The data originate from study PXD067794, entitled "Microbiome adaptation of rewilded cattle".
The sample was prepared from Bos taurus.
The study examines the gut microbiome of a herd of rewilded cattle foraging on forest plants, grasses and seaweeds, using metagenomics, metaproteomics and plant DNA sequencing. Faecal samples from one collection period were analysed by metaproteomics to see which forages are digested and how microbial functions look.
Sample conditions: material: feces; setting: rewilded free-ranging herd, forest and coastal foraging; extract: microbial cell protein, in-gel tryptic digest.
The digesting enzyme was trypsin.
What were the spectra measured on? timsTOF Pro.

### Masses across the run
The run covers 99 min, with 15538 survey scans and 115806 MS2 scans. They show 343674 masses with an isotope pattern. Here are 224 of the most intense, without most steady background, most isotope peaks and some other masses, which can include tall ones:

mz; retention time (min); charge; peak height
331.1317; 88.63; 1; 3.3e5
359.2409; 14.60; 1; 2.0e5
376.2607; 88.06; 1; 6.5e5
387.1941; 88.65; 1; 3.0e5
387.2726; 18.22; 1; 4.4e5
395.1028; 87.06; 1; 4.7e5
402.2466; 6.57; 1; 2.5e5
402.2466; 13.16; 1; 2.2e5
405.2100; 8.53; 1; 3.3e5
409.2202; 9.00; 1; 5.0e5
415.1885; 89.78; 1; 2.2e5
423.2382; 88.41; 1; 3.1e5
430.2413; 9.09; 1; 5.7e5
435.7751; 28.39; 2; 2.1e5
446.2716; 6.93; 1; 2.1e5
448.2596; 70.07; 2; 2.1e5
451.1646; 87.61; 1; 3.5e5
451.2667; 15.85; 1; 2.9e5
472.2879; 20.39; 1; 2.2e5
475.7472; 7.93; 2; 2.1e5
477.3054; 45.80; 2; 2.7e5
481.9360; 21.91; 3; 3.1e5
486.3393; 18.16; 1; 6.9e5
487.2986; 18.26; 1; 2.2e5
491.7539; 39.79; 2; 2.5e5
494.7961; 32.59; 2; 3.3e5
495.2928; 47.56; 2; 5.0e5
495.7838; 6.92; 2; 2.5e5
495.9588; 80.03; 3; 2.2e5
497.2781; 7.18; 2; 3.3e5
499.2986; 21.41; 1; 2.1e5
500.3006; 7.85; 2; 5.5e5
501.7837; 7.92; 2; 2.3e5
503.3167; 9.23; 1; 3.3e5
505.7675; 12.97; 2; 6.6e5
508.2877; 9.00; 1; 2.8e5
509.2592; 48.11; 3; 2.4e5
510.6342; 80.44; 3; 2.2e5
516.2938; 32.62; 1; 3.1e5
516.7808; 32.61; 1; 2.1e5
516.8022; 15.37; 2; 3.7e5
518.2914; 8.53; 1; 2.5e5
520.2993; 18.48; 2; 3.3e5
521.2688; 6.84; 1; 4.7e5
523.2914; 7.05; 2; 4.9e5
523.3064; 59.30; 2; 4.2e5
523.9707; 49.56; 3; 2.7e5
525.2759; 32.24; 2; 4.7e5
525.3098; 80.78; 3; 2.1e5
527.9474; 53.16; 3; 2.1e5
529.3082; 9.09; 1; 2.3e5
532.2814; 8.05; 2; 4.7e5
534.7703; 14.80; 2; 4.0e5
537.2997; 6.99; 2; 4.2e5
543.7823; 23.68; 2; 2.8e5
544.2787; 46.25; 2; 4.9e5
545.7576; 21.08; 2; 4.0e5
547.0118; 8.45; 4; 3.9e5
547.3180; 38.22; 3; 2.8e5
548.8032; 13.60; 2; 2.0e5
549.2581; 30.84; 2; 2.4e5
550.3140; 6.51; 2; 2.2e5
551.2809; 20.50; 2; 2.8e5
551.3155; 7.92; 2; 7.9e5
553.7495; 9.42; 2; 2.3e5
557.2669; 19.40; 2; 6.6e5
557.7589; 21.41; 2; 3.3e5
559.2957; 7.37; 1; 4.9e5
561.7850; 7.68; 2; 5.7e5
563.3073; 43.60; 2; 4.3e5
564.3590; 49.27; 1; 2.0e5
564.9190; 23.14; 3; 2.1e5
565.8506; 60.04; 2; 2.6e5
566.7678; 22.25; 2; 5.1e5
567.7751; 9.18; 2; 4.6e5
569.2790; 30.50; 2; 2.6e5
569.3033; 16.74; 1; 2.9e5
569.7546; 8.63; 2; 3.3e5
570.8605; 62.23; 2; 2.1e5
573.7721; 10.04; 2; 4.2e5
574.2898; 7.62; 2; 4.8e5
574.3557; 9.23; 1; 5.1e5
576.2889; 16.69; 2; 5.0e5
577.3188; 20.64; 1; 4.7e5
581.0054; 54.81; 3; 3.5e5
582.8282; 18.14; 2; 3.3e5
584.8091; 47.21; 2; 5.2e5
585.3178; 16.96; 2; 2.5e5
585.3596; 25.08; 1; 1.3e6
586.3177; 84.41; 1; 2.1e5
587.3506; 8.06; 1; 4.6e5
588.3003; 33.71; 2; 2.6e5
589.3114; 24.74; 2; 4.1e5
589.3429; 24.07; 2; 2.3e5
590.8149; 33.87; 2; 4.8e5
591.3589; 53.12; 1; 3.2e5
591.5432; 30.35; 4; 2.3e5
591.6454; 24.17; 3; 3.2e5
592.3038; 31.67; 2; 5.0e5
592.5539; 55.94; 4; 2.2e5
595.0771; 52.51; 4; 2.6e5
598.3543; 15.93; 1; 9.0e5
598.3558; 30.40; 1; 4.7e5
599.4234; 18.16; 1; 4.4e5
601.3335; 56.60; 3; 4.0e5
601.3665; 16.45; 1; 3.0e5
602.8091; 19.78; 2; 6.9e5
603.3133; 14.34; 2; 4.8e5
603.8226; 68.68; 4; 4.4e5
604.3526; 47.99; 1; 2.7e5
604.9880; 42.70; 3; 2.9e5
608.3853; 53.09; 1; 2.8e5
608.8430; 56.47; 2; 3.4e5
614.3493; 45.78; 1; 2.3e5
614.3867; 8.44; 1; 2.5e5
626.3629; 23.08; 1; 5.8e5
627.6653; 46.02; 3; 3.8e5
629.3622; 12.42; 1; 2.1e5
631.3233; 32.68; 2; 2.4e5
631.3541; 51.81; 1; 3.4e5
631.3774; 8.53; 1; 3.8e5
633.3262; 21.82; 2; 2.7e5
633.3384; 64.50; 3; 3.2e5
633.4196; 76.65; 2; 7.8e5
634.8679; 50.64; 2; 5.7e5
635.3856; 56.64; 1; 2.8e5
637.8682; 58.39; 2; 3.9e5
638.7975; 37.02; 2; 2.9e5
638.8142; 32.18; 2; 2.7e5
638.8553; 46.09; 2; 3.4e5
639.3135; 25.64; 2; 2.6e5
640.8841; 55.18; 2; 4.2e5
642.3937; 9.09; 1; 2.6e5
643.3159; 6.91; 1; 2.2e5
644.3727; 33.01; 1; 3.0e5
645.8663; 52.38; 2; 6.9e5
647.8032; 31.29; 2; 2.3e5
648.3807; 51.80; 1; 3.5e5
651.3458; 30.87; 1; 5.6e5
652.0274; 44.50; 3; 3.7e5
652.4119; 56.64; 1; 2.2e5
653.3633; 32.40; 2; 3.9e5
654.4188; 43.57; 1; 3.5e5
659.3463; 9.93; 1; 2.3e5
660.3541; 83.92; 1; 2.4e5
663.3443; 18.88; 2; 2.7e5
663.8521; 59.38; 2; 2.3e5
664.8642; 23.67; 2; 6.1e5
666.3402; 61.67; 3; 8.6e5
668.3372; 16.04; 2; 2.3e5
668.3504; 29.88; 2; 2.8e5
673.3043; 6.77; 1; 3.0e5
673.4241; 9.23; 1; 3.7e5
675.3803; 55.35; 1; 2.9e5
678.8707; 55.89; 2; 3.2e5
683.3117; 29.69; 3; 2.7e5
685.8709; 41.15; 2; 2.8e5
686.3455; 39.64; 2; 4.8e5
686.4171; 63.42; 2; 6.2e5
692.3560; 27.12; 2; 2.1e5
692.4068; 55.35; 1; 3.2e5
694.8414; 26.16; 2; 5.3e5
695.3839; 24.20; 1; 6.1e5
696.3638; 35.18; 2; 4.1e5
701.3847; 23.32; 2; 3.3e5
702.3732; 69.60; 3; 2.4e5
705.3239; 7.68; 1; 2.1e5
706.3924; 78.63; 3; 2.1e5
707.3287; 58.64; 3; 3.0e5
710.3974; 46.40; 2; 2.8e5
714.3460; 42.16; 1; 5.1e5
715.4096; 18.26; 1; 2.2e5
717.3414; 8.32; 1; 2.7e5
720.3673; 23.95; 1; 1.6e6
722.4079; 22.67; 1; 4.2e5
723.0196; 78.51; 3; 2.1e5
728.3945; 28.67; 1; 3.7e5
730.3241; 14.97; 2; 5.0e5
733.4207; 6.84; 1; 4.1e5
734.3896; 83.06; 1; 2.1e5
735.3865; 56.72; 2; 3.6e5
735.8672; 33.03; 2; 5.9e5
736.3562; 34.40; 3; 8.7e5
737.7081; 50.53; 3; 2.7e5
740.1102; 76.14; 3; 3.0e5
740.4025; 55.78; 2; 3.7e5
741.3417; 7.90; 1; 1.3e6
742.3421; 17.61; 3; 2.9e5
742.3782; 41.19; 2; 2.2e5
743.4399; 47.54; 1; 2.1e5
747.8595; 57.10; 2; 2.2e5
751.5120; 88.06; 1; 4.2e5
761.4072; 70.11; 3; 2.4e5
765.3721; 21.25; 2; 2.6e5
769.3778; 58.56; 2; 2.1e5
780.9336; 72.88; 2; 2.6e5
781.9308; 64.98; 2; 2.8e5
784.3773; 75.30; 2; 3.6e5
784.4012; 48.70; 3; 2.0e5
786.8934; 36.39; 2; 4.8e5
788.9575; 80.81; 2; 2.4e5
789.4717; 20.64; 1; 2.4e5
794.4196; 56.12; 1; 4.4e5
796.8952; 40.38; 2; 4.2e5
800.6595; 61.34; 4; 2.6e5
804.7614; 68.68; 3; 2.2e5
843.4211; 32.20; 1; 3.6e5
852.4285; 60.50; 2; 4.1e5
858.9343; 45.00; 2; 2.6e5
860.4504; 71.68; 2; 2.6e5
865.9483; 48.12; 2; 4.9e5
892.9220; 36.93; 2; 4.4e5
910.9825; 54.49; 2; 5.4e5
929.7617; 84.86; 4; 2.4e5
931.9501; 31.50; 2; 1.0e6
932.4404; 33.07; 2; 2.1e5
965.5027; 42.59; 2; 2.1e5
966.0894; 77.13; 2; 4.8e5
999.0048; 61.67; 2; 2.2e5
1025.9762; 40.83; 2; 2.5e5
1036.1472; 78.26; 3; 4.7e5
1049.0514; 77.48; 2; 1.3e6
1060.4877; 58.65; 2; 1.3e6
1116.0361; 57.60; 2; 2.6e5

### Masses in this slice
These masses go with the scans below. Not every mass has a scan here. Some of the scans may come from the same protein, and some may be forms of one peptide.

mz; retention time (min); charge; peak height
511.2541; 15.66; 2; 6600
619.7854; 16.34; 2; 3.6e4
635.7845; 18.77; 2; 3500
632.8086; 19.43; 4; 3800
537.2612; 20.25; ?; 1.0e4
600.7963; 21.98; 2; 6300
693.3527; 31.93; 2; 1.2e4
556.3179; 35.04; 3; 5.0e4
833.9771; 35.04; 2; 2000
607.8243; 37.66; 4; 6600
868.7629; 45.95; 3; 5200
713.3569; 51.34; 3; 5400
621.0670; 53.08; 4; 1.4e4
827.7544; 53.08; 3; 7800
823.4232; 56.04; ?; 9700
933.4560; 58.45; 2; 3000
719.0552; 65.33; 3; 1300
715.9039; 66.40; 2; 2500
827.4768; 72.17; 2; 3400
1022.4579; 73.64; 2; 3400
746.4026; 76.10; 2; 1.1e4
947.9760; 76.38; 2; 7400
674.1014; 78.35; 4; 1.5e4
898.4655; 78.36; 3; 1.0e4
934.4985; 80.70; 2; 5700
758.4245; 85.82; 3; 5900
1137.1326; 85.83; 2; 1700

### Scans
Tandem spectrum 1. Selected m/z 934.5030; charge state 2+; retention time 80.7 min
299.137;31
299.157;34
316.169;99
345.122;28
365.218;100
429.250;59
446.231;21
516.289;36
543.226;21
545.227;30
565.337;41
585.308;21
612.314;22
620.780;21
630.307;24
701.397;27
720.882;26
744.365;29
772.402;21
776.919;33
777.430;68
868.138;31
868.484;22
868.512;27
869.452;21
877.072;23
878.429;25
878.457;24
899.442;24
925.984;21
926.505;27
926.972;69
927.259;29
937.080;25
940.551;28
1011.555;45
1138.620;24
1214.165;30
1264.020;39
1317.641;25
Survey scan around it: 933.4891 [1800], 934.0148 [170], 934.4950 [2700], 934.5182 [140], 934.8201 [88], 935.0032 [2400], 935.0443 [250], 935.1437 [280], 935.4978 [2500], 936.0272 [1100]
Interpretation: IW(ox)ISNGGLADIFTVFAK
ID confidence: possible, 40%
Source protein: Very long-chain specific acyl-CoA dehydrogenase, mitochondrial (ACADVL, P48818), if the peptide is right
Identified fragments:
ion	m/z
y3 +FAK	365.218
y5 +TV	565.337
y9	1011.555
y15++	776.919
b2 +IW(ox)	316.169
b3 +I	429.250
b4 +S	516.289
b7 +NGG	744.365
y16-NH3++	869.452
b5-H2O	612.314
prec-NH3++	925.984

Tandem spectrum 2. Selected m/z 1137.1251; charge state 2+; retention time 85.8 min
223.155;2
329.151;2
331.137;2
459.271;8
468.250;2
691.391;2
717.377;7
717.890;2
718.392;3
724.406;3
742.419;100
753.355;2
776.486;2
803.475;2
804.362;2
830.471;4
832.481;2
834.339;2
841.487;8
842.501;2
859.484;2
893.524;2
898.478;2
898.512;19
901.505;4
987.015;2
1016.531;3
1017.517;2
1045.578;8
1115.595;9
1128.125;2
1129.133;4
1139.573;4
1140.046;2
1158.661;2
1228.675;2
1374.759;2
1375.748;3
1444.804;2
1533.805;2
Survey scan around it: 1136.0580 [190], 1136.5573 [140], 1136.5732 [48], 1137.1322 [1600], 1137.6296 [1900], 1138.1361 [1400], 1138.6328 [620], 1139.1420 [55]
Interpretation: DLFLDLIADVLFGVPSVNVAR
ID confidence: confident, 99%
Source protein: Carboxylic ester hydrolase (CES1, A0AAA9TXG6)
Identified fragments:
ion	m/z
y4	459.271
y7 +PSV	742.419
y8 +V	841.487
y9 +G	898.512
y10 +F	1045.578
y11 +L	1158.661
b6	717.377
b7 +I	830.471
b8 +A	901.505
b9 +D	1016.531
b10 +V	1115.595
b11 +L	1228.675
b12 +F	1375.748
y7-H2O	724.406
prec-H2O++	1128.125

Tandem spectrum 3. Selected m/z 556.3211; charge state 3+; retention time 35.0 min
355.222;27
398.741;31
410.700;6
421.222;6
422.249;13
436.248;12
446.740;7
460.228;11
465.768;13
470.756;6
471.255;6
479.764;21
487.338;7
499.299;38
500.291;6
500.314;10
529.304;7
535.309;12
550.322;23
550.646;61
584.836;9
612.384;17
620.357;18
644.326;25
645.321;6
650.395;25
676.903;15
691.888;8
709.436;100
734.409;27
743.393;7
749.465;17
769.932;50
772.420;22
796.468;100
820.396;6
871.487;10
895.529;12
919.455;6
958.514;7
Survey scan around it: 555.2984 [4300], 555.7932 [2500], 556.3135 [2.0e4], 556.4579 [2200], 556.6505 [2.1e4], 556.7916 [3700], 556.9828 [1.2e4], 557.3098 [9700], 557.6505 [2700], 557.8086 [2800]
Interpretation: KADITDKVSPINLPR
ID confidence: confident, 99%
Source protein: Duodenase-1 (BDMD1, P80219)
Identified fragments:
ion	m/z
y4	499.299
y5 +I	612.384
y6 +P	709.436
y6++	355.222
y7 +S	796.468
y7++	398.741
y8 +V	895.529
y11++ +TDK	620.357
y12++ +I	676.903
y13++ +D	734.409
y14++ +A	769.932
b6	644.326
b7 +K	772.420
b8 +V	871.487
b8++	436.248
b9 +S	958.514
b9++	479.764
b11++ +PI	584.836
b9-H2O++	470.756
b9-NH3++	471.255
prec-H2O+++	550.322
prec-NH3+++	550.646

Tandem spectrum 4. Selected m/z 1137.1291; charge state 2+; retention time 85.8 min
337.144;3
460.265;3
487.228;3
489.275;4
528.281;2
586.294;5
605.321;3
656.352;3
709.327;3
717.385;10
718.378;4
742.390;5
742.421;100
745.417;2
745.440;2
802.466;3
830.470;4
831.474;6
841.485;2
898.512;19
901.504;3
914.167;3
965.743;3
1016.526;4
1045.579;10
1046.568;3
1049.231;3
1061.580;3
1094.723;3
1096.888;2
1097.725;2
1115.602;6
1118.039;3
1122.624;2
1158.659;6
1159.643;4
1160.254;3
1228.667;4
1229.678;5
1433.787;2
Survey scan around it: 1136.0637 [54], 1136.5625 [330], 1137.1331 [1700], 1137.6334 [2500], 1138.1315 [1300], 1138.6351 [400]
The same precursor as scan 2 and at about the same time. Shared peaks include scan 2's b9, b10, b11, y7, y8, y9, y10 and y11.
Interpretation: DLFLDLIADVLFGVPSVNVAR
ID confidence: confident, 99%
Source protein: Carboxylic ester hydrolase (CES1, A0AAA9TXG6)
Identified fragments:
ion	m/z
y7	742.421
y8 +V	841.485
y9 +G	898.512
y10 +F	1045.579
y11 +L	1158.659
b4	489.275
b6 +DL	717.385
b7 +I	830.470
b8 +A	901.504
b9 +D	1016.526
b10 +V	1115.602
b11 +L	1228.667
b5-H2O	586.294
a7	802.466
b11 isotope	1229.678

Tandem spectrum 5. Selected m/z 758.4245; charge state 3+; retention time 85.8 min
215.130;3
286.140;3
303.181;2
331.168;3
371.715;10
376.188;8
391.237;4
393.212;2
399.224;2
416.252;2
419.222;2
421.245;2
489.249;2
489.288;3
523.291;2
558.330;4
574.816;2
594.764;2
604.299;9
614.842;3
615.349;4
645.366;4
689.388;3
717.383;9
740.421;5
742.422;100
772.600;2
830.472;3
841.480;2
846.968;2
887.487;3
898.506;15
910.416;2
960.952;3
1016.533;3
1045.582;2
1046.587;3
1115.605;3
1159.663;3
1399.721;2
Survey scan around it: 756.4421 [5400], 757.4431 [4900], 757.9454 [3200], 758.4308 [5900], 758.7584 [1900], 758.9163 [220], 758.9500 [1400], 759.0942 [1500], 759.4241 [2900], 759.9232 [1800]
The same neutral mass as scan 4, at another charge and at about the same time. Shared peaks include that scan's b6, b7, b9, b10, y7, y8, y9 and y10.
Interpretation: DLFLDLIADVLFGVPSVNVAR
ID confidence: confident, 99%
Source protein: Carboxylic ester hydrolase (CES1, A0AAA9TXG6)
Identified fragments:
ion	m/z
y5	558.330
y6 +S	645.366
y7 +P	742.422
y7++	371.715
y8 +V	841.480
y8++	421.245
y9 +G	898.506
y10 +F	1045.582
y10++	523.291
b3 +DLF	376.188
b5 +LD	604.299
b6 +L	717.383
b7 +I	830.472
b9 +AD	1016.533
b10 +V	1115.605
a6	689.388
int. ADV	286.140
int. IADV	399.224

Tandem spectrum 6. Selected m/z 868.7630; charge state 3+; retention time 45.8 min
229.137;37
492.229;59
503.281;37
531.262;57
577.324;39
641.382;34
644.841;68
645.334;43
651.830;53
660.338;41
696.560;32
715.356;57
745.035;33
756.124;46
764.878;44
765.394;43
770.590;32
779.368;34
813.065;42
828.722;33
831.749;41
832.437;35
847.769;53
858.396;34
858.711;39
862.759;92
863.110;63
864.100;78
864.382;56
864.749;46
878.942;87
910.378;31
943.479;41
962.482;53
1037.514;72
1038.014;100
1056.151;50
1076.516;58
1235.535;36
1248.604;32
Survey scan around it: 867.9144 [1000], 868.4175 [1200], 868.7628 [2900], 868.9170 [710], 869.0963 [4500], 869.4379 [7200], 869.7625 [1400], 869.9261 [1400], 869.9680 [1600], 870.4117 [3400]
Interpretation: LGVNM(ox)PSTDKLQEVDLEVQSEEK
ID confidence: probable, 90%
Source protein: a variant or close relative of Duodenase-1 (BDMD1, P80219)
Identified fragments:
ion	m/z
y4	492.229
y9	1076.516
y18++	1037.514
b5	531.262
b7 +PS	715.356
b14++	764.878
b16++ +DL	878.942
b17++ +E	943.479
prec-H2O+++	862.759
y18++ isotope	1038.014

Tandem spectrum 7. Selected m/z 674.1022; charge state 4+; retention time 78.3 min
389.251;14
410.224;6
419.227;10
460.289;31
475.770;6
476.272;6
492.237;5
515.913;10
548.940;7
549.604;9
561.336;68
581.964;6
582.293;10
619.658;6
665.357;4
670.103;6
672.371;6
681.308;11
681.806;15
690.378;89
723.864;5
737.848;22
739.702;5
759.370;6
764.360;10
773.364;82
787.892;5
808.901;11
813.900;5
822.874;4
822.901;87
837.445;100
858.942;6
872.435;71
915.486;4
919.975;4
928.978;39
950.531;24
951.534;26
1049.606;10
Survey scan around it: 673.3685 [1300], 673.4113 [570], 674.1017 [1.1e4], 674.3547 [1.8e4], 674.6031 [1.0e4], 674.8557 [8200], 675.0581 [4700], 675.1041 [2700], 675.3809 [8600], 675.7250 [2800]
Interpretation: VKEDEDDKTVSDLAVVLFETATLR
ID confidence: probable, 90%
Source protein: Endoplasmin (HSP90B1, Q95M18)
Identified fragments:
ion	m/z
y3 +TLR	389.251
y4 +A	460.289
y5 +T	561.336
y6 +E	690.378
y7 +F	837.445
y7++	419.227
y8 +L	950.531
y8++	475.770
y9 +V	1049.606
b12++	681.308
b13++ +L	737.848
b13+++	492.237
b14++ +A	773.364
b14+++	515.913
b15++ +V	822.901
b15+++	548.940
b16++ +V	872.435
b16+++	581.964
b17++ +L	928.978
b17+++	619.658
y6-H2O	672.371
y7-H2O++	410.224
b14-H2O++	764.360
b15-H2O++	813.900
b17-H2O++	919.975
y8++ isotope	476.272
b16+++ isotope	582.293
b12++ isotope	681.806
y8 isotope	951.534

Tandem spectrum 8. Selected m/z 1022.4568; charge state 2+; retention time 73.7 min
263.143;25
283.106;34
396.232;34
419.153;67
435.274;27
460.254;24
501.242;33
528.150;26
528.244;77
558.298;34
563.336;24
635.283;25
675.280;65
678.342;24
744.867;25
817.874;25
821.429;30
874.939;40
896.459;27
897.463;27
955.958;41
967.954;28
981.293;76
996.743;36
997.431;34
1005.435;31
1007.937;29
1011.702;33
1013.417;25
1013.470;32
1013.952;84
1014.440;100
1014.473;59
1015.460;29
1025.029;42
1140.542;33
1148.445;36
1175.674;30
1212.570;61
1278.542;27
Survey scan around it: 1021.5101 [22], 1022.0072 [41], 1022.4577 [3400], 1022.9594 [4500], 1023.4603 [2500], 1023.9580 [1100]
Interpretation: GQNDLM(ox)GTAEDFADQFLR
ID confidence: probable, 90%
Source protein: Surfeit locus protein 4 (SURF4, A7YY49)
Identified fragments:
ion	m/z
y3 +FLR	435.274
y4 +Q	563.336
y7 +FAD	896.459
y9 +ED	1140.542
b5	528.244
b6 +M(ox)	675.280
b11	1148.445
b3-NH3	283.106
prec-H2O++	1013.470
prec-NH3++	1013.952
y7 isotope	897.463

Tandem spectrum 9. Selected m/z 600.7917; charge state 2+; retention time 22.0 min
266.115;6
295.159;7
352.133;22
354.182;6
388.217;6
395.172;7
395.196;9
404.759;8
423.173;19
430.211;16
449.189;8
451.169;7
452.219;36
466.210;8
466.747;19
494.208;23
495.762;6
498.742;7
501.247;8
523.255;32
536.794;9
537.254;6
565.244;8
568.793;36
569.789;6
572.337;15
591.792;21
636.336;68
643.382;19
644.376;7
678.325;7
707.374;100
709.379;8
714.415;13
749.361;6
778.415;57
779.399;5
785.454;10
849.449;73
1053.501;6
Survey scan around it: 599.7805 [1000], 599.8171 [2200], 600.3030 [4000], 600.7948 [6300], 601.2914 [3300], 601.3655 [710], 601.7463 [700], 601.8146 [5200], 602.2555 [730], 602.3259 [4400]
Interpretation: FGM(ox)AAALAGTM(ox)K
ID confidence: confident, 99%
Source protein: Very long-chain specific acyl-CoA dehydrogenase, mitochondrial (ACADVL, P48818)
Identified fragments:
ion	m/z
y3 +TM(ox)K	395.196
y4 +G	452.219
y5 +A	523.255
y6 +L	636.336
y7 +A	707.374
y8 +A	778.415
y9 +A	849.449
y10++ +M(ox)	498.742
y11 +G	1053.501
b3 +FGM(ox)	352.133
b4 +A	423.173
b5 +A	494.208
b6 +A	565.244
b7 +L	678.325
b8 +A	749.361
y4-CH4SO	388.217
y6-CH4SO	572.337
y7-CH4SO	643.382
y8-CH4SO	714.415
y9-CH4SO	785.454
y10-CH4SO++	466.747
b5-CH4SO	430.211
b6-CH4SO	501.247
a4	395.172
a5	466.210
prec-CH4SO++	568.793
prec-H2O++	591.792

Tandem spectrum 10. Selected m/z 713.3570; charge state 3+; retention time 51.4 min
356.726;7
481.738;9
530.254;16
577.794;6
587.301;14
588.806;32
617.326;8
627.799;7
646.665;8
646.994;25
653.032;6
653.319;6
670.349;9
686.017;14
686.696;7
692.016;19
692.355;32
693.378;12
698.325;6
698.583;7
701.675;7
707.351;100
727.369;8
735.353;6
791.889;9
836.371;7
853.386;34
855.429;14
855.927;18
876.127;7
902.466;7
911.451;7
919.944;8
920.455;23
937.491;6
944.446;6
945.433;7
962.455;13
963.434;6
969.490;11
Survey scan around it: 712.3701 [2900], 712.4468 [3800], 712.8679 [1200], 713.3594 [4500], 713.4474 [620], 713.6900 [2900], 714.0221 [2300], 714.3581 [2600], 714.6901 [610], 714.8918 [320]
Interpretation: EAVEKEFEPLLNW(ox)M(ox)KDK
ID confidence: unlikely, 30%
Source protein: Endoplasmin (HSP90B1, Q95M18), if the peptide is right
Identified fragments:
ion	m/z
y6	853.386
y9++ +PLL	588.806
y10++ +E	653.319
y13++ +KEF	855.429
y14++ +E	919.944
y15++ +V	969.490
b8	962.455
b9++ +P	530.254
y6-NH3	836.371
y7-CH4SO	902.466
y14-NH3++	911.451
y15-CH4SO++	937.491
b8-H2O	944.446
b8-NH3	945.433
b10-H2O++	577.794
prec-CH4SO+++	692.016
prec-H2O+++	707.351
prec-CH4SO+++ isotope	692.355
y13++ isotope	855.927

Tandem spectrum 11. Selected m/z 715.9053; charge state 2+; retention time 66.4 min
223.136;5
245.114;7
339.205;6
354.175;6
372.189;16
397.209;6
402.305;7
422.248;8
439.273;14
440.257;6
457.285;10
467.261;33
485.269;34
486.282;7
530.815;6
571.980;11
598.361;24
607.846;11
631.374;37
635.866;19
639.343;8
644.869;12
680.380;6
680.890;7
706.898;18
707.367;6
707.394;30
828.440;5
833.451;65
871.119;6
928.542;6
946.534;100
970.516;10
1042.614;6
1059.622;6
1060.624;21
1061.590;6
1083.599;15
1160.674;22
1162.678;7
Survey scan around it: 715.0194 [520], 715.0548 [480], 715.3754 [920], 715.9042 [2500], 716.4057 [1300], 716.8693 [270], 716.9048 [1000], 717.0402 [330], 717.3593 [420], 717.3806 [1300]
Interpretation: AAQTLLW(ox)TELIR
ID confidence: probable, 90%
Source protein: NADH dehydrogenase [ubiquinone] iron-sulfur protein 8, mitochondrial (NDUFS8, P42028)
Identified fragments:
ion	m/z
y5	631.374
y6 +W(ox)	833.451
y7 +L	946.534
y8 +L	1059.622
y9 +T	1160.674
y10++ +Q	644.869
y11++ +A	680.380
b4	372.189
b5 +L	485.269
b6 +L	598.361
y7-H2O	928.542
y8-NH3	1042.614
y10-H2O++	635.866
b4-H2O	354.175
b5-H2O	467.261
prec-H2O++	706.898
prec-NH3++	707.394

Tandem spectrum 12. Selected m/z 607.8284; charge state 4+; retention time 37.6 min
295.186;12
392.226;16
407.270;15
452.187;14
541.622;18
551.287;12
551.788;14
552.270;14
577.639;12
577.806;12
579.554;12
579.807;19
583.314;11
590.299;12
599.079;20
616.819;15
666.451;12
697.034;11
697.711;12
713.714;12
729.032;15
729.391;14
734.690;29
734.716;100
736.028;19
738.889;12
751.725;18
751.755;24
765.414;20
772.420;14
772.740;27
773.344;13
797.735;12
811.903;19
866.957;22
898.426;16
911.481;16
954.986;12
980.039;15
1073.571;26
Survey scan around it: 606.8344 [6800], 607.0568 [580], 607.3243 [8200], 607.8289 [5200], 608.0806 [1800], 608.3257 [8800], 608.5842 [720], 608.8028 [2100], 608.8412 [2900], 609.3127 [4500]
Interpretation: IIGGHEAKPHSRPYM(ox)AFLLFK
ID confidence: probable, 90%
Source protein: Duodenase-1 (BDMD1, P80219)
Identified fragments:
ion	m/z
y3 +LFK	407.270
y13+++	541.622
y15++ +AK	911.481
y19+++	734.716
y19++++	551.287
b14++	772.420
b17++ +M(ox)AF	954.986
y14-H2O++	866.957

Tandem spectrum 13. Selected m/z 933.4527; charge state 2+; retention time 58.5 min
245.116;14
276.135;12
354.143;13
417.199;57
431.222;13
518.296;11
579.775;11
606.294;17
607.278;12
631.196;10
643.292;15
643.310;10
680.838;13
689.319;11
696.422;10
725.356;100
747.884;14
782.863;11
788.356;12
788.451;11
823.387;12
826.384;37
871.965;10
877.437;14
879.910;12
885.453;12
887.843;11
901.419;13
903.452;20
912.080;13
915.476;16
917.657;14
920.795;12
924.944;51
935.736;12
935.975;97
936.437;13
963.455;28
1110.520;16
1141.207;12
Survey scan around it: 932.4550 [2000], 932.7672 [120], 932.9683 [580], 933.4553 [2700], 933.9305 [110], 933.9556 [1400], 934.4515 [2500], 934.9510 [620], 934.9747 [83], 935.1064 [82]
Interpretation: TLSDPELFNEW(ox)TGNVK
ID confidence: unlikely, 25%
Source protein: Aspartate aminotransferase, cytoplasmic (GOT1, P33097), if the peptide is right
Identified fragments:
ion	m/z
y5	518.296
y8 +NEW(ox)	963.455
y9 +F	1110.520
y12++ +PEL	725.356
y13++ +D	782.863
y14++ +S	826.384
b4	417.199
b6 +PE	643.292
b8 +LF	903.452
b8-H2O	885.453
prec-NH3++	924.944

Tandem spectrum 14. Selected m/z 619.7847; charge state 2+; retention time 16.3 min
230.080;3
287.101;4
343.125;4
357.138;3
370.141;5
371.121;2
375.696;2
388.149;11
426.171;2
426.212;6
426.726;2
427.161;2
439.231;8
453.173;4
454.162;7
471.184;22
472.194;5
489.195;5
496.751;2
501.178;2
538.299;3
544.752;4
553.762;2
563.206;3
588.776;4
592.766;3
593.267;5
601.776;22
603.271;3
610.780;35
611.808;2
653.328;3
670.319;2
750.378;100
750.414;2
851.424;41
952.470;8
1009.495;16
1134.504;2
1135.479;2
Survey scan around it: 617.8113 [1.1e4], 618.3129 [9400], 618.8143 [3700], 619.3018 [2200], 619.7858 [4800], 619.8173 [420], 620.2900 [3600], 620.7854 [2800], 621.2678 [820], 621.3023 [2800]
Interpretation: NDGTTPDVYTR
ID confidence: confident, 99%
Source protein: Duodenase-1 (BDMD1, P80219)
Identified fragments:
ion	m/z
y3 +YTR	439.231
y4 +V	538.299
y5 +D	653.328
y6 +P	750.378
y6++	375.696
y7 +T	851.424
y7++	426.212
y8 +T	952.470
y9 +G	1009.495
b2 +ND	230.080
b3 +G	287.101
b4 +T	388.149
b5 +T	489.195
y10-H2O++	553.762
b4-H2O	370.141
b4-NH3	371.121
b5-H2O	471.184
prec-H2O++	610.780

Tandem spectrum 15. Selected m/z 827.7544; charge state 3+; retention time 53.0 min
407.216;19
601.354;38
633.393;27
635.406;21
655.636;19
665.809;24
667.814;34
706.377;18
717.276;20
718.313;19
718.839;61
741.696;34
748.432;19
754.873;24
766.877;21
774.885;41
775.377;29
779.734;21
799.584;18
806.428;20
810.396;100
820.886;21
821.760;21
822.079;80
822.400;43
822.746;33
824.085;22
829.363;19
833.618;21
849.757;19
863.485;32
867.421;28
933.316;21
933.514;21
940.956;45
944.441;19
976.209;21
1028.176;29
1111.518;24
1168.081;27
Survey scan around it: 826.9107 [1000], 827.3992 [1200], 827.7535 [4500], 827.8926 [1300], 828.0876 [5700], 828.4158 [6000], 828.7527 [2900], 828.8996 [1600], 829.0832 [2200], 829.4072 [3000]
Interpretation: RPIPHPDYNDETLANDIM(ox)LLK
ID confidence: probable, 90%
Source protein: Duodenase-1 (BDMD1, P80219)
Identified fragments:
ion	m/z
y6	748.432
y8 +AN	933.514
y16++	940.956
b5	601.354
b11++	667.814
b13++ +TL	774.885
b14++ +A	810.396
b15++ +N	867.421
b20++	1168.081
prec-CH4SO+++	806.428
prec-H2O+++	821.760
prec-NH3+++	822.079

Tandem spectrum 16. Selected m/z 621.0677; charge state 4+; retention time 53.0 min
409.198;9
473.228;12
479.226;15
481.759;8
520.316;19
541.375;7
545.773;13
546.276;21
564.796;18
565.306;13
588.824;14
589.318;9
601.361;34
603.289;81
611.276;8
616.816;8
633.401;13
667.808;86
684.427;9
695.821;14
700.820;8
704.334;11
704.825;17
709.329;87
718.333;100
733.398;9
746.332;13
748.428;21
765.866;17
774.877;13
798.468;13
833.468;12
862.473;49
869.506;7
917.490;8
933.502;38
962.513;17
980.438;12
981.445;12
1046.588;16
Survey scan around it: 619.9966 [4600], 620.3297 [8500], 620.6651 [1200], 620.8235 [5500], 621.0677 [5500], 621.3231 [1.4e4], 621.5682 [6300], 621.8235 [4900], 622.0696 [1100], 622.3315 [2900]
Same neutral mass as scan 15, at another charge and at about the same time. The peaks in common include that scan's b5, b11++, b13++, y6 and y8.
Interpretation: RPIPHPDYNDETLANDIM(ox)LLK
ID confidence: confident, 99%
Source protein: Duodenase-1 (BDMD1, P80219)
Identified fragments:
ion	m/z
y4	520.316
y5 +I	633.401
y6 +D	748.428
y7 +N	862.473
y8 +A	933.502
y9 +L	1046.588
b5	601.361
b9++	545.773
b10++ +D	603.289
b11++ +E	667.808
b12++ +T	718.333
b12+++	479.226
b13++ +L	774.877
y6-CH4SO	684.427
y7-CH4SO	798.468
y8-CH4SO	869.506
b12-H2O++	709.329
b13-H2O++	765.866
prec-NH3++++	616.816

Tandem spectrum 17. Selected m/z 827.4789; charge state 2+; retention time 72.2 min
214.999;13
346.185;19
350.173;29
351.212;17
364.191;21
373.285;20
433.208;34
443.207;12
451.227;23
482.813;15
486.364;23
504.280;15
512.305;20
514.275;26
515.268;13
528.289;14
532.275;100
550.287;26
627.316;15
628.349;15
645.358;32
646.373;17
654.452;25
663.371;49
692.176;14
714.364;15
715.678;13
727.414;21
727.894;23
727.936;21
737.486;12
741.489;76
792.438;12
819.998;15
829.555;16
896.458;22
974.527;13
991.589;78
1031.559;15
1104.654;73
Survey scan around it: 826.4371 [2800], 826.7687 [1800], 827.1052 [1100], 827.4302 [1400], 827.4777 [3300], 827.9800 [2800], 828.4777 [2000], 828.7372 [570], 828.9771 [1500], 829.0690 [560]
Interpretation: TVYSVLYSSPAILLK
ID confidence: confident, 99%
Source protein: Polypeptide N-acetylgalactosaminyltransferase (GALNT3, A0AAA9S5W3)
Identified fragments:
ion	m/z
y3 +LLK	373.285
y4 +I	486.364
y6 +PA	654.452
y7 +S	741.489
y9 +YS	991.589
y10 +L	1104.654
y13++ +YSV	727.414
b3 +TVY	364.191
b4 +S	451.227
b5 +V	550.287
b6 +L	663.371
b4-H2O	433.208
b5-H2O	532.275
b6-H2O	645.358
int. VYS	350.173

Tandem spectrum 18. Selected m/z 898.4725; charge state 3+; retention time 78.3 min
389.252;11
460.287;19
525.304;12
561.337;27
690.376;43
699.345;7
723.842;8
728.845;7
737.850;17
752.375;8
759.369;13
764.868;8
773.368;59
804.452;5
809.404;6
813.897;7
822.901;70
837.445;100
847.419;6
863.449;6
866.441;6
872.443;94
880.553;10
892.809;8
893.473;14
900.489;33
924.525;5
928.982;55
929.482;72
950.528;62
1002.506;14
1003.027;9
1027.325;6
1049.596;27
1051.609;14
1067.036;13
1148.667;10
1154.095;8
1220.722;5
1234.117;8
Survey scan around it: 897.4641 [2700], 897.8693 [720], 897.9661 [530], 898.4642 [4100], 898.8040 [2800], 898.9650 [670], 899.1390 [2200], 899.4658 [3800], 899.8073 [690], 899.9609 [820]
Same neutral mass as scan 7, in a different charge state and at about the same time. The peaks in common include scan 7's b17++, y3, y4, y5, y6, y7, y8 and y9.
Interpretation: VKEDEDDKTVSDLAVVLFETATLR
ID confidence: probable, 90%
Source protein: Endoplasmin (HSP90B1, Q95M18)
Identified fragments:
ion	m/z
y3 +TLR	389.252
y4 +A	460.287
y5 +T	561.337
y6 +E	690.376
y7 +F	837.445
y8 +L	950.528
y9 +V	1049.596
y9++	525.304
y10 +V	1148.667
b13++	737.850
b14++ +A	773.368
b15++ +V	822.901
b16++ +V	872.443
b17++ +L	928.982
b18++ +F	1002.506
b19++ +E	1067.036
b13-H2O++	728.845
b14-NH3++	764.868
b15-H2O++	813.897
b17++ isotope	929.482

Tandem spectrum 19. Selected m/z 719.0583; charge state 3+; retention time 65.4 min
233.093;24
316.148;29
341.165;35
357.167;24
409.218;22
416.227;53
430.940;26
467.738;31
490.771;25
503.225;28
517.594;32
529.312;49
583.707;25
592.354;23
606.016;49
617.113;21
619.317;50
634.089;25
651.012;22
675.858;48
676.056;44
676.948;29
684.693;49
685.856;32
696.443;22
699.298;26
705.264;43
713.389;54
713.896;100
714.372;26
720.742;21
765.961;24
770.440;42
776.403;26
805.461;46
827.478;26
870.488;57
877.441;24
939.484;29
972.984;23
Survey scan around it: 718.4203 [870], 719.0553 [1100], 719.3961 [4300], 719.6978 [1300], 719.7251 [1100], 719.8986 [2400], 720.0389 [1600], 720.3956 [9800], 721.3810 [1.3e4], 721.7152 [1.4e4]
Interpretation: (pyro)-QVEYLINEKHIYLLPSGR
ID confidence: probable, 90%
Source protein: Aspartate aminotransferase, cytoplasmic (GOT1, P33097)
Identified fragments:
ion	m/z
y4	416.227
y5 +L	529.312
y7 +YL	805.461
y10++ +KHI	592.354
y12++ +NE	713.896
y13++ +I	770.440
b10++	619.317
b11++ +I	675.858
prec-NH3+++	713.389

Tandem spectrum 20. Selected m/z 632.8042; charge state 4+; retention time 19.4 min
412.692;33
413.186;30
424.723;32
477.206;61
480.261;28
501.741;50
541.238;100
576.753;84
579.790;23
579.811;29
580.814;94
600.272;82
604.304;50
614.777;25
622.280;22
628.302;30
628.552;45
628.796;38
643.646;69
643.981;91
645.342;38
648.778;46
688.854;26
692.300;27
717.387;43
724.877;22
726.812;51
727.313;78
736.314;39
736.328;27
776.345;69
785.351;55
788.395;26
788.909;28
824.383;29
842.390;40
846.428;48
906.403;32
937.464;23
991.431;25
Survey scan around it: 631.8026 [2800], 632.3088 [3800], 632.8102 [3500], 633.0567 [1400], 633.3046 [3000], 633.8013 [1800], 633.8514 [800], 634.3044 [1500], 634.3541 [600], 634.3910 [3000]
Interpretation: RAEAGDSHEQASGSSVLELEKGDR
ID confidence: confident, 99%
Source protein: Protein HP-25 homolog 1 (Q2KIX7)
Identified fragments:
ion	m/z
y5	604.304
y6 +L	717.387
y7 +E	846.428
y8++ +L	480.261
y12++	645.342
y13++ +S	688.854
y15++ +QA	788.395
y18+++ +SHE	643.646
b6	600.272
b8++ +SH	412.692
b9++ +E	477.206
b10++ +Q	541.238
b11++ +A	576.753
b13++ +SG	648.778
b14++ +S	692.300
b16++ +SV	785.351
b18++ +LE	906.403
b15-H2O++	726.812
b16-H2O++	776.345
prec-H2O++++	628.302
prec-NH3++++	628.552
y18+++ isotope	643.981
b15-H2O++ isotope	727.313

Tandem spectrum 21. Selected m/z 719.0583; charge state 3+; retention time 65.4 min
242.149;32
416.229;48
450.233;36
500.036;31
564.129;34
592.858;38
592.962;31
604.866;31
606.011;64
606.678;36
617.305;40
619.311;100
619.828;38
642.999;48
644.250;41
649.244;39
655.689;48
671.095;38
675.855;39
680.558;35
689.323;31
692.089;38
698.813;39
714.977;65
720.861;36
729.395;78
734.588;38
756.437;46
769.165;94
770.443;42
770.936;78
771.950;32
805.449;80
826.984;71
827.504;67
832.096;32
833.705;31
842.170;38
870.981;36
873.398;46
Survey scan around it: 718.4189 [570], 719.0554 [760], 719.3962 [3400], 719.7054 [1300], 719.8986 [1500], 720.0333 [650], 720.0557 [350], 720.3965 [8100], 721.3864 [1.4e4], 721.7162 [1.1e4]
Same precursor as scan 19 and at about the same time. The peaks in common include scan 19's b10++, b11++, y4, y7 and y13++.
Interpretation: (pyro)-QVEYLINEKHIYLLPSGR
ID confidence: probable, 90%
Source protein: Aspartate aminotransferase, cytoplasmic (GOT1, P33097)
Identified fragments:
ion	m/z
y4	416.229
y7 +YLL	805.449
y13++	770.443
y14++ +L	826.984
y15+++ +Y	606.011
b6	729.395
b10++	619.311
b11++ +I	675.855

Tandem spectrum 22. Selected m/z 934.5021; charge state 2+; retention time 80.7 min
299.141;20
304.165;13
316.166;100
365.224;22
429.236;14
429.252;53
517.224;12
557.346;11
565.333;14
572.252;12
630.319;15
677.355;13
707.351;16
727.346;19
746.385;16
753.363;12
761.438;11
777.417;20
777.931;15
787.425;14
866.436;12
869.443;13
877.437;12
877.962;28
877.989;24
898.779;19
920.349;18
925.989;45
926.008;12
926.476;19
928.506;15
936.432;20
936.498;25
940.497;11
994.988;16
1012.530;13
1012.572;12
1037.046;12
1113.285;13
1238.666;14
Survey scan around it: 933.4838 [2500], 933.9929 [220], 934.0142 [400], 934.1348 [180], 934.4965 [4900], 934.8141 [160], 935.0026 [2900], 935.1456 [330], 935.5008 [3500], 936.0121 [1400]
Interpretation: IW(ox)ISNGGLADIFTVFAK
ID confidence: unlikely, 30%
Source protein: Very long-chain specific acyl-CoA dehydrogenase, mitochondrial (ACADVL, P48818), if the peptide is right
Identified fragments:
ion	m/z
y3 +FAK	365.224
y5 +TV	565.333
y8 +DIF	940.497
y12	1238.666
y16++	877.962
b2 +IW(ox)	316.166
b3 +I	429.252
b5 +SN	630.319
b9	928.506
y16-NH3++	869.443
b7-NH3	727.346
prec-NH3++	925.989

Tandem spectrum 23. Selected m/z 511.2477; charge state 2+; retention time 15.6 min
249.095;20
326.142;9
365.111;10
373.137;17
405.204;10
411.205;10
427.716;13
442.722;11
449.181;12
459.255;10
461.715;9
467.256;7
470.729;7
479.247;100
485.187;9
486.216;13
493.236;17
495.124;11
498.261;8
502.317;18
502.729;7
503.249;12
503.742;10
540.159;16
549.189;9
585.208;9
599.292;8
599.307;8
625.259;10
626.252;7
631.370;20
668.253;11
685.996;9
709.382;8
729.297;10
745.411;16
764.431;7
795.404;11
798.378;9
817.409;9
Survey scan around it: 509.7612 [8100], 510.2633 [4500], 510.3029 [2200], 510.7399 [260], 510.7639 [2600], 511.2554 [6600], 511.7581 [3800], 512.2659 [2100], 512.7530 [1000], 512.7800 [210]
Interpretation: M(ox)ENEELIK
ID confidence: probable, 90%
Identified fragments:
ion	m/z
y4	502.317
y5 +E	631.370
y6 +N	745.411
a2	249.095
prec-CH4SO++	479.247
prec-NH3++	502.729

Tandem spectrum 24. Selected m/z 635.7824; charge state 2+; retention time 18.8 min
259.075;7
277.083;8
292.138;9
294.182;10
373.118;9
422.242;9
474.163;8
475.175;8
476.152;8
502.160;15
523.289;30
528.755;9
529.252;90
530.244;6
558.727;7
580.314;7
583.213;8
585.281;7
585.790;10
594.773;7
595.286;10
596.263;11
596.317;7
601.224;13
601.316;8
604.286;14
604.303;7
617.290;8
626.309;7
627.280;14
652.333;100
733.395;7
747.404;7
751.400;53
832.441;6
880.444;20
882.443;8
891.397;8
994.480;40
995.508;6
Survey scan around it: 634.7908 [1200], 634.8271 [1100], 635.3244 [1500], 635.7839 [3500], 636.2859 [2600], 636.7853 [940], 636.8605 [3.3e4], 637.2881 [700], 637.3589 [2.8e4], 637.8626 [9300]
Interpretation: EM(ox)NEVETQFK
ID confidence: confident, 99%
Source protein: Aminopeptidase (ERAP1, A0AAA9S835)
Identified fragments:
ion	m/z
y2 +FK	294.182
y3 +Q	422.242
y4 +T	523.289
y5 +E	652.333
y6 +V	751.400
y7 +E	880.444
y8 +N	994.480
b2 +EM(ox)	277.083
y6-H2O	733.395
b2-H2O	259.075
b3-H2O	373.118
b4-H2O	502.160
prec-NH3++	627.280

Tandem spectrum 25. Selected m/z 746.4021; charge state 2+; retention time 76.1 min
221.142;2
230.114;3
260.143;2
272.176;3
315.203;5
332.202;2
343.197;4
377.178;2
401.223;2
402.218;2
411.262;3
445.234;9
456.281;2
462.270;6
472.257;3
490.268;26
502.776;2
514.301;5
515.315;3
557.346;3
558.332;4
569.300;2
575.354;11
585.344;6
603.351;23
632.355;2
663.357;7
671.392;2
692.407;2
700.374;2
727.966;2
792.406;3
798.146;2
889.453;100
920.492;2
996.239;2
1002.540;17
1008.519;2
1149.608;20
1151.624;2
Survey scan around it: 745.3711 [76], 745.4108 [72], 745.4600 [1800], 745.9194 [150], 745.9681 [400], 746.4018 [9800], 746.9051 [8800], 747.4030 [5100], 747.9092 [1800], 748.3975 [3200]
Interpretation: ASAIFLPEPFFPR
ID confidence: confident, 99%
Source protein: Butyrophilin-like protein 1 (LOC504295, E1BJF0)
Identified fragments:
ion	m/z
y2 +PR	272.176
y5 +PFF	663.357
y6 +E	792.406
y7 +P	889.453
y7++	445.234
y8 +L	1002.540
y9 +F	1149.608
b3 +ASA	230.114
b4 +I	343.197
b5 +F	490.268
b6 +L	603.351
y3-NH3	402.218
b5-H2O	472.257
b6-H2O	585.344
a4	315.203
a5	462.270
a6	575.354

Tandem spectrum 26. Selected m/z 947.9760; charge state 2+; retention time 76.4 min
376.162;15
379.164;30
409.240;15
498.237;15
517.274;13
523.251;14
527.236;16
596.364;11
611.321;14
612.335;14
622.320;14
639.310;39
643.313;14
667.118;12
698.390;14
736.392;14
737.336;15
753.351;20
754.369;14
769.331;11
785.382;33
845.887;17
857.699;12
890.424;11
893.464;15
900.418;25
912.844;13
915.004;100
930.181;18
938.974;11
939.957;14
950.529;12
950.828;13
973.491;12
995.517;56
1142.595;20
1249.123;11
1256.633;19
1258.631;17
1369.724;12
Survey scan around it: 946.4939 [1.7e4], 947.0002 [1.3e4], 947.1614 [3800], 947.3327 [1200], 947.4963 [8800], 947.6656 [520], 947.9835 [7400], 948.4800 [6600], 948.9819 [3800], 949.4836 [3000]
Interpretation: YSQFINFPIYVW(ox)SSK
ID confidence: likely, 70%
Source protein: Endoplasmin (HSP90B1, Q95M18), if the peptide is right
Identified fragments:
ion	m/z
y4	523.251
y5 +V	622.320
y6 +Y	785.382
y8 +PI	995.517
y9 +F	1142.595
y10 +N	1256.633
y11 +I	1369.724
b3 +YSQ	379.164
b5 +FI	639.310
b6 +N	753.351
b7 +F	900.418
a5	611.321
prec-H2O++	938.974

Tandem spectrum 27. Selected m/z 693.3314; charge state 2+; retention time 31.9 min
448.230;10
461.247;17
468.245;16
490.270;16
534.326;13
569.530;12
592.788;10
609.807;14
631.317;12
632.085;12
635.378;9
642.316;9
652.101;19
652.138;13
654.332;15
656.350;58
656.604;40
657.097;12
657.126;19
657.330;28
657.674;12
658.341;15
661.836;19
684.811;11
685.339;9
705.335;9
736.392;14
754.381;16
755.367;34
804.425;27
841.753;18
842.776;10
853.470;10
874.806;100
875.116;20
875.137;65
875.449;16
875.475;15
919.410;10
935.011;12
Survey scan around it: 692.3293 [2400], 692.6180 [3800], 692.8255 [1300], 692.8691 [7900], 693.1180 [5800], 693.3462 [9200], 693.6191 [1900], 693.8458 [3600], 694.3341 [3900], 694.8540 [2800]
Interpretation: (pyro)-QDKIYFM(ox)AGASR
ID confidence: probable, 90%
Source protein: Endoplasmin (HSP90B1, Q95M18)
Identified fragments:
ion	m/z
y5	461.247
b4	468.245
b5 +Y	631.317
prec-NH3++	684.811

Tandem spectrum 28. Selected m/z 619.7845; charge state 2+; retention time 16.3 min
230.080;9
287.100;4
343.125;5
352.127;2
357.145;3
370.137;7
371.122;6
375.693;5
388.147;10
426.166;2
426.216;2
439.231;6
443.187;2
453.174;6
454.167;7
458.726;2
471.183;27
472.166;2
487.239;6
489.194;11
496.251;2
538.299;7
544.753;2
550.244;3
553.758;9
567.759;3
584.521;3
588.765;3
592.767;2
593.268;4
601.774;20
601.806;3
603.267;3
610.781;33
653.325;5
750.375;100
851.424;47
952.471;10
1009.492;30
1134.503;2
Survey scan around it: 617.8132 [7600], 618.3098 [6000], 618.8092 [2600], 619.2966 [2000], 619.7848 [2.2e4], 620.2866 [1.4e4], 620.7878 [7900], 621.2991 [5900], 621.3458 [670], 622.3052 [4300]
Same precursor as scan 14 and at about the same time. Recurring here: scan 14's y4, y5, y6, y6++, y7, y7++, y8 and y9.
Interpretation: NDGTTPDVYTR
ID confidence: confident, 99%
Source protein: Duodenase-1 (BDMD1, P80219)
Identified fragments:
ion	m/z
y3 +YTR	439.231
y4 +V	538.299
y5 +D	653.325
y6 +P	750.375
y6++	375.693
y7 +T	851.424
y7++	426.216
y8 +T	952.471
y9 +G	1009.492
b2 +ND	230.080
b3 +G	287.100
b4 +T	388.147
b5 +T	489.194
y9-H2O++	496.251
y10-H2O++	553.758
b4-H2O	370.137
b4-NH3	371.122
b5-H2O	471.183
b5-NH3	472.166
prec-H2O++	610.781

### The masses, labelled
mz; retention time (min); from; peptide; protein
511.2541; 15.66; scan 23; M(ox)ENEELIK; -
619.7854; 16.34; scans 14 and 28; NDGTTPDVYTR; BDMD1
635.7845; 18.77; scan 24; EM(ox)NEVETQFK; ERAP1
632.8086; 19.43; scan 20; RAEAGDSHEQASGSSVLELEKGDR; Protein HP-25 homolog 1 (Q2KIX7)
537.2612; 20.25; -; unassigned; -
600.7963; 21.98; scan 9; FGM(ox)AAALAGTM(ox)K; ACADVL
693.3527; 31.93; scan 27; (pyro)-QDKIYFM(ox)AGASR; HSP90B1
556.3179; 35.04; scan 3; KADITDKVSPINLPR; BDMD1
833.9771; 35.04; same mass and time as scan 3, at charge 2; KADITDKVSPINLPR; BDMD1
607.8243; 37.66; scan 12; IIGGHEAKPHSRPYM(ox)AFLLFK; BDMD1
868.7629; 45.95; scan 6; LGVNM(ox)PSTDKLQEVDLEVQSEEK; a variant or close relative of BDMD1
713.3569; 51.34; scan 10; EAVEKEFEPLLNW(ox)M(ox)KDK (only a guess); HSP90B1, if the peptide is right
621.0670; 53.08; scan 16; RPIPHPDYNDETLANDIM(ox)LLK; BDMD1
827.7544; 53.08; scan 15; RPIPHPDYNDETLANDIM(ox)LLK; BDMD1
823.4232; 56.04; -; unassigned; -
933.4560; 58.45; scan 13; TLSDPELFNEW(ox)TGNVK (only a guess); GOT1, if the peptide is right
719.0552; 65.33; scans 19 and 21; (pyro)-QVEYLINEKHIYLLPSGR; GOT1
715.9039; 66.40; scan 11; AAQTLLW(ox)TELIR; NDUFS8
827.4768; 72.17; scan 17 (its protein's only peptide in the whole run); TVYSVLYSSPAILLK; GALNT3 (rests on one peptide)
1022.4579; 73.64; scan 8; GQNDLM(ox)GTAEDFADQFLR; SURF4
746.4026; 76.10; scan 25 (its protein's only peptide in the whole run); ASAIFLPEPFFPR; Butyrophilin-like protein 1 (E1BJF0) (rests on one peptide)
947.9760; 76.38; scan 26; YSQFINFPIYVW(ox)SSK (uncertain); HSP90B1, if the peptide is right
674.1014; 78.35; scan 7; VKEDEDDKTVSDLAVVLFETATLR; HSP90B1
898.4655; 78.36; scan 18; VKEDEDDKTVSDLAVVLFETATLR; HSP90B1
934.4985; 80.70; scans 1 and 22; IW(ox)ISNGGLADIFTVFAK (only a guess); ACADVL, if the peptide is right
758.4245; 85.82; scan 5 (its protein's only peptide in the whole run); DLFLDLIADVLFGVPSVNVAR; CES1 (rests on one peptide)
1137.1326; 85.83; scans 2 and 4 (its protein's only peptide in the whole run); DLFLDLIADVLFGVPSVNVAR; CES1 (rests on one peptide)

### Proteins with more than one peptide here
- Scans 3, 6, 12, 14, 15, 16 and 28: 5 peptides of Duodenase-1 (BDMD1, P80219) or of its close relatives.
- Scans 7, 18 and 27: 2 peptides of Endoplasmin (HSP90B1, Q95M18). These scans cover residues 535-546 and 701-724 of its 804 residues. Scans 10 and 26 may belong here too.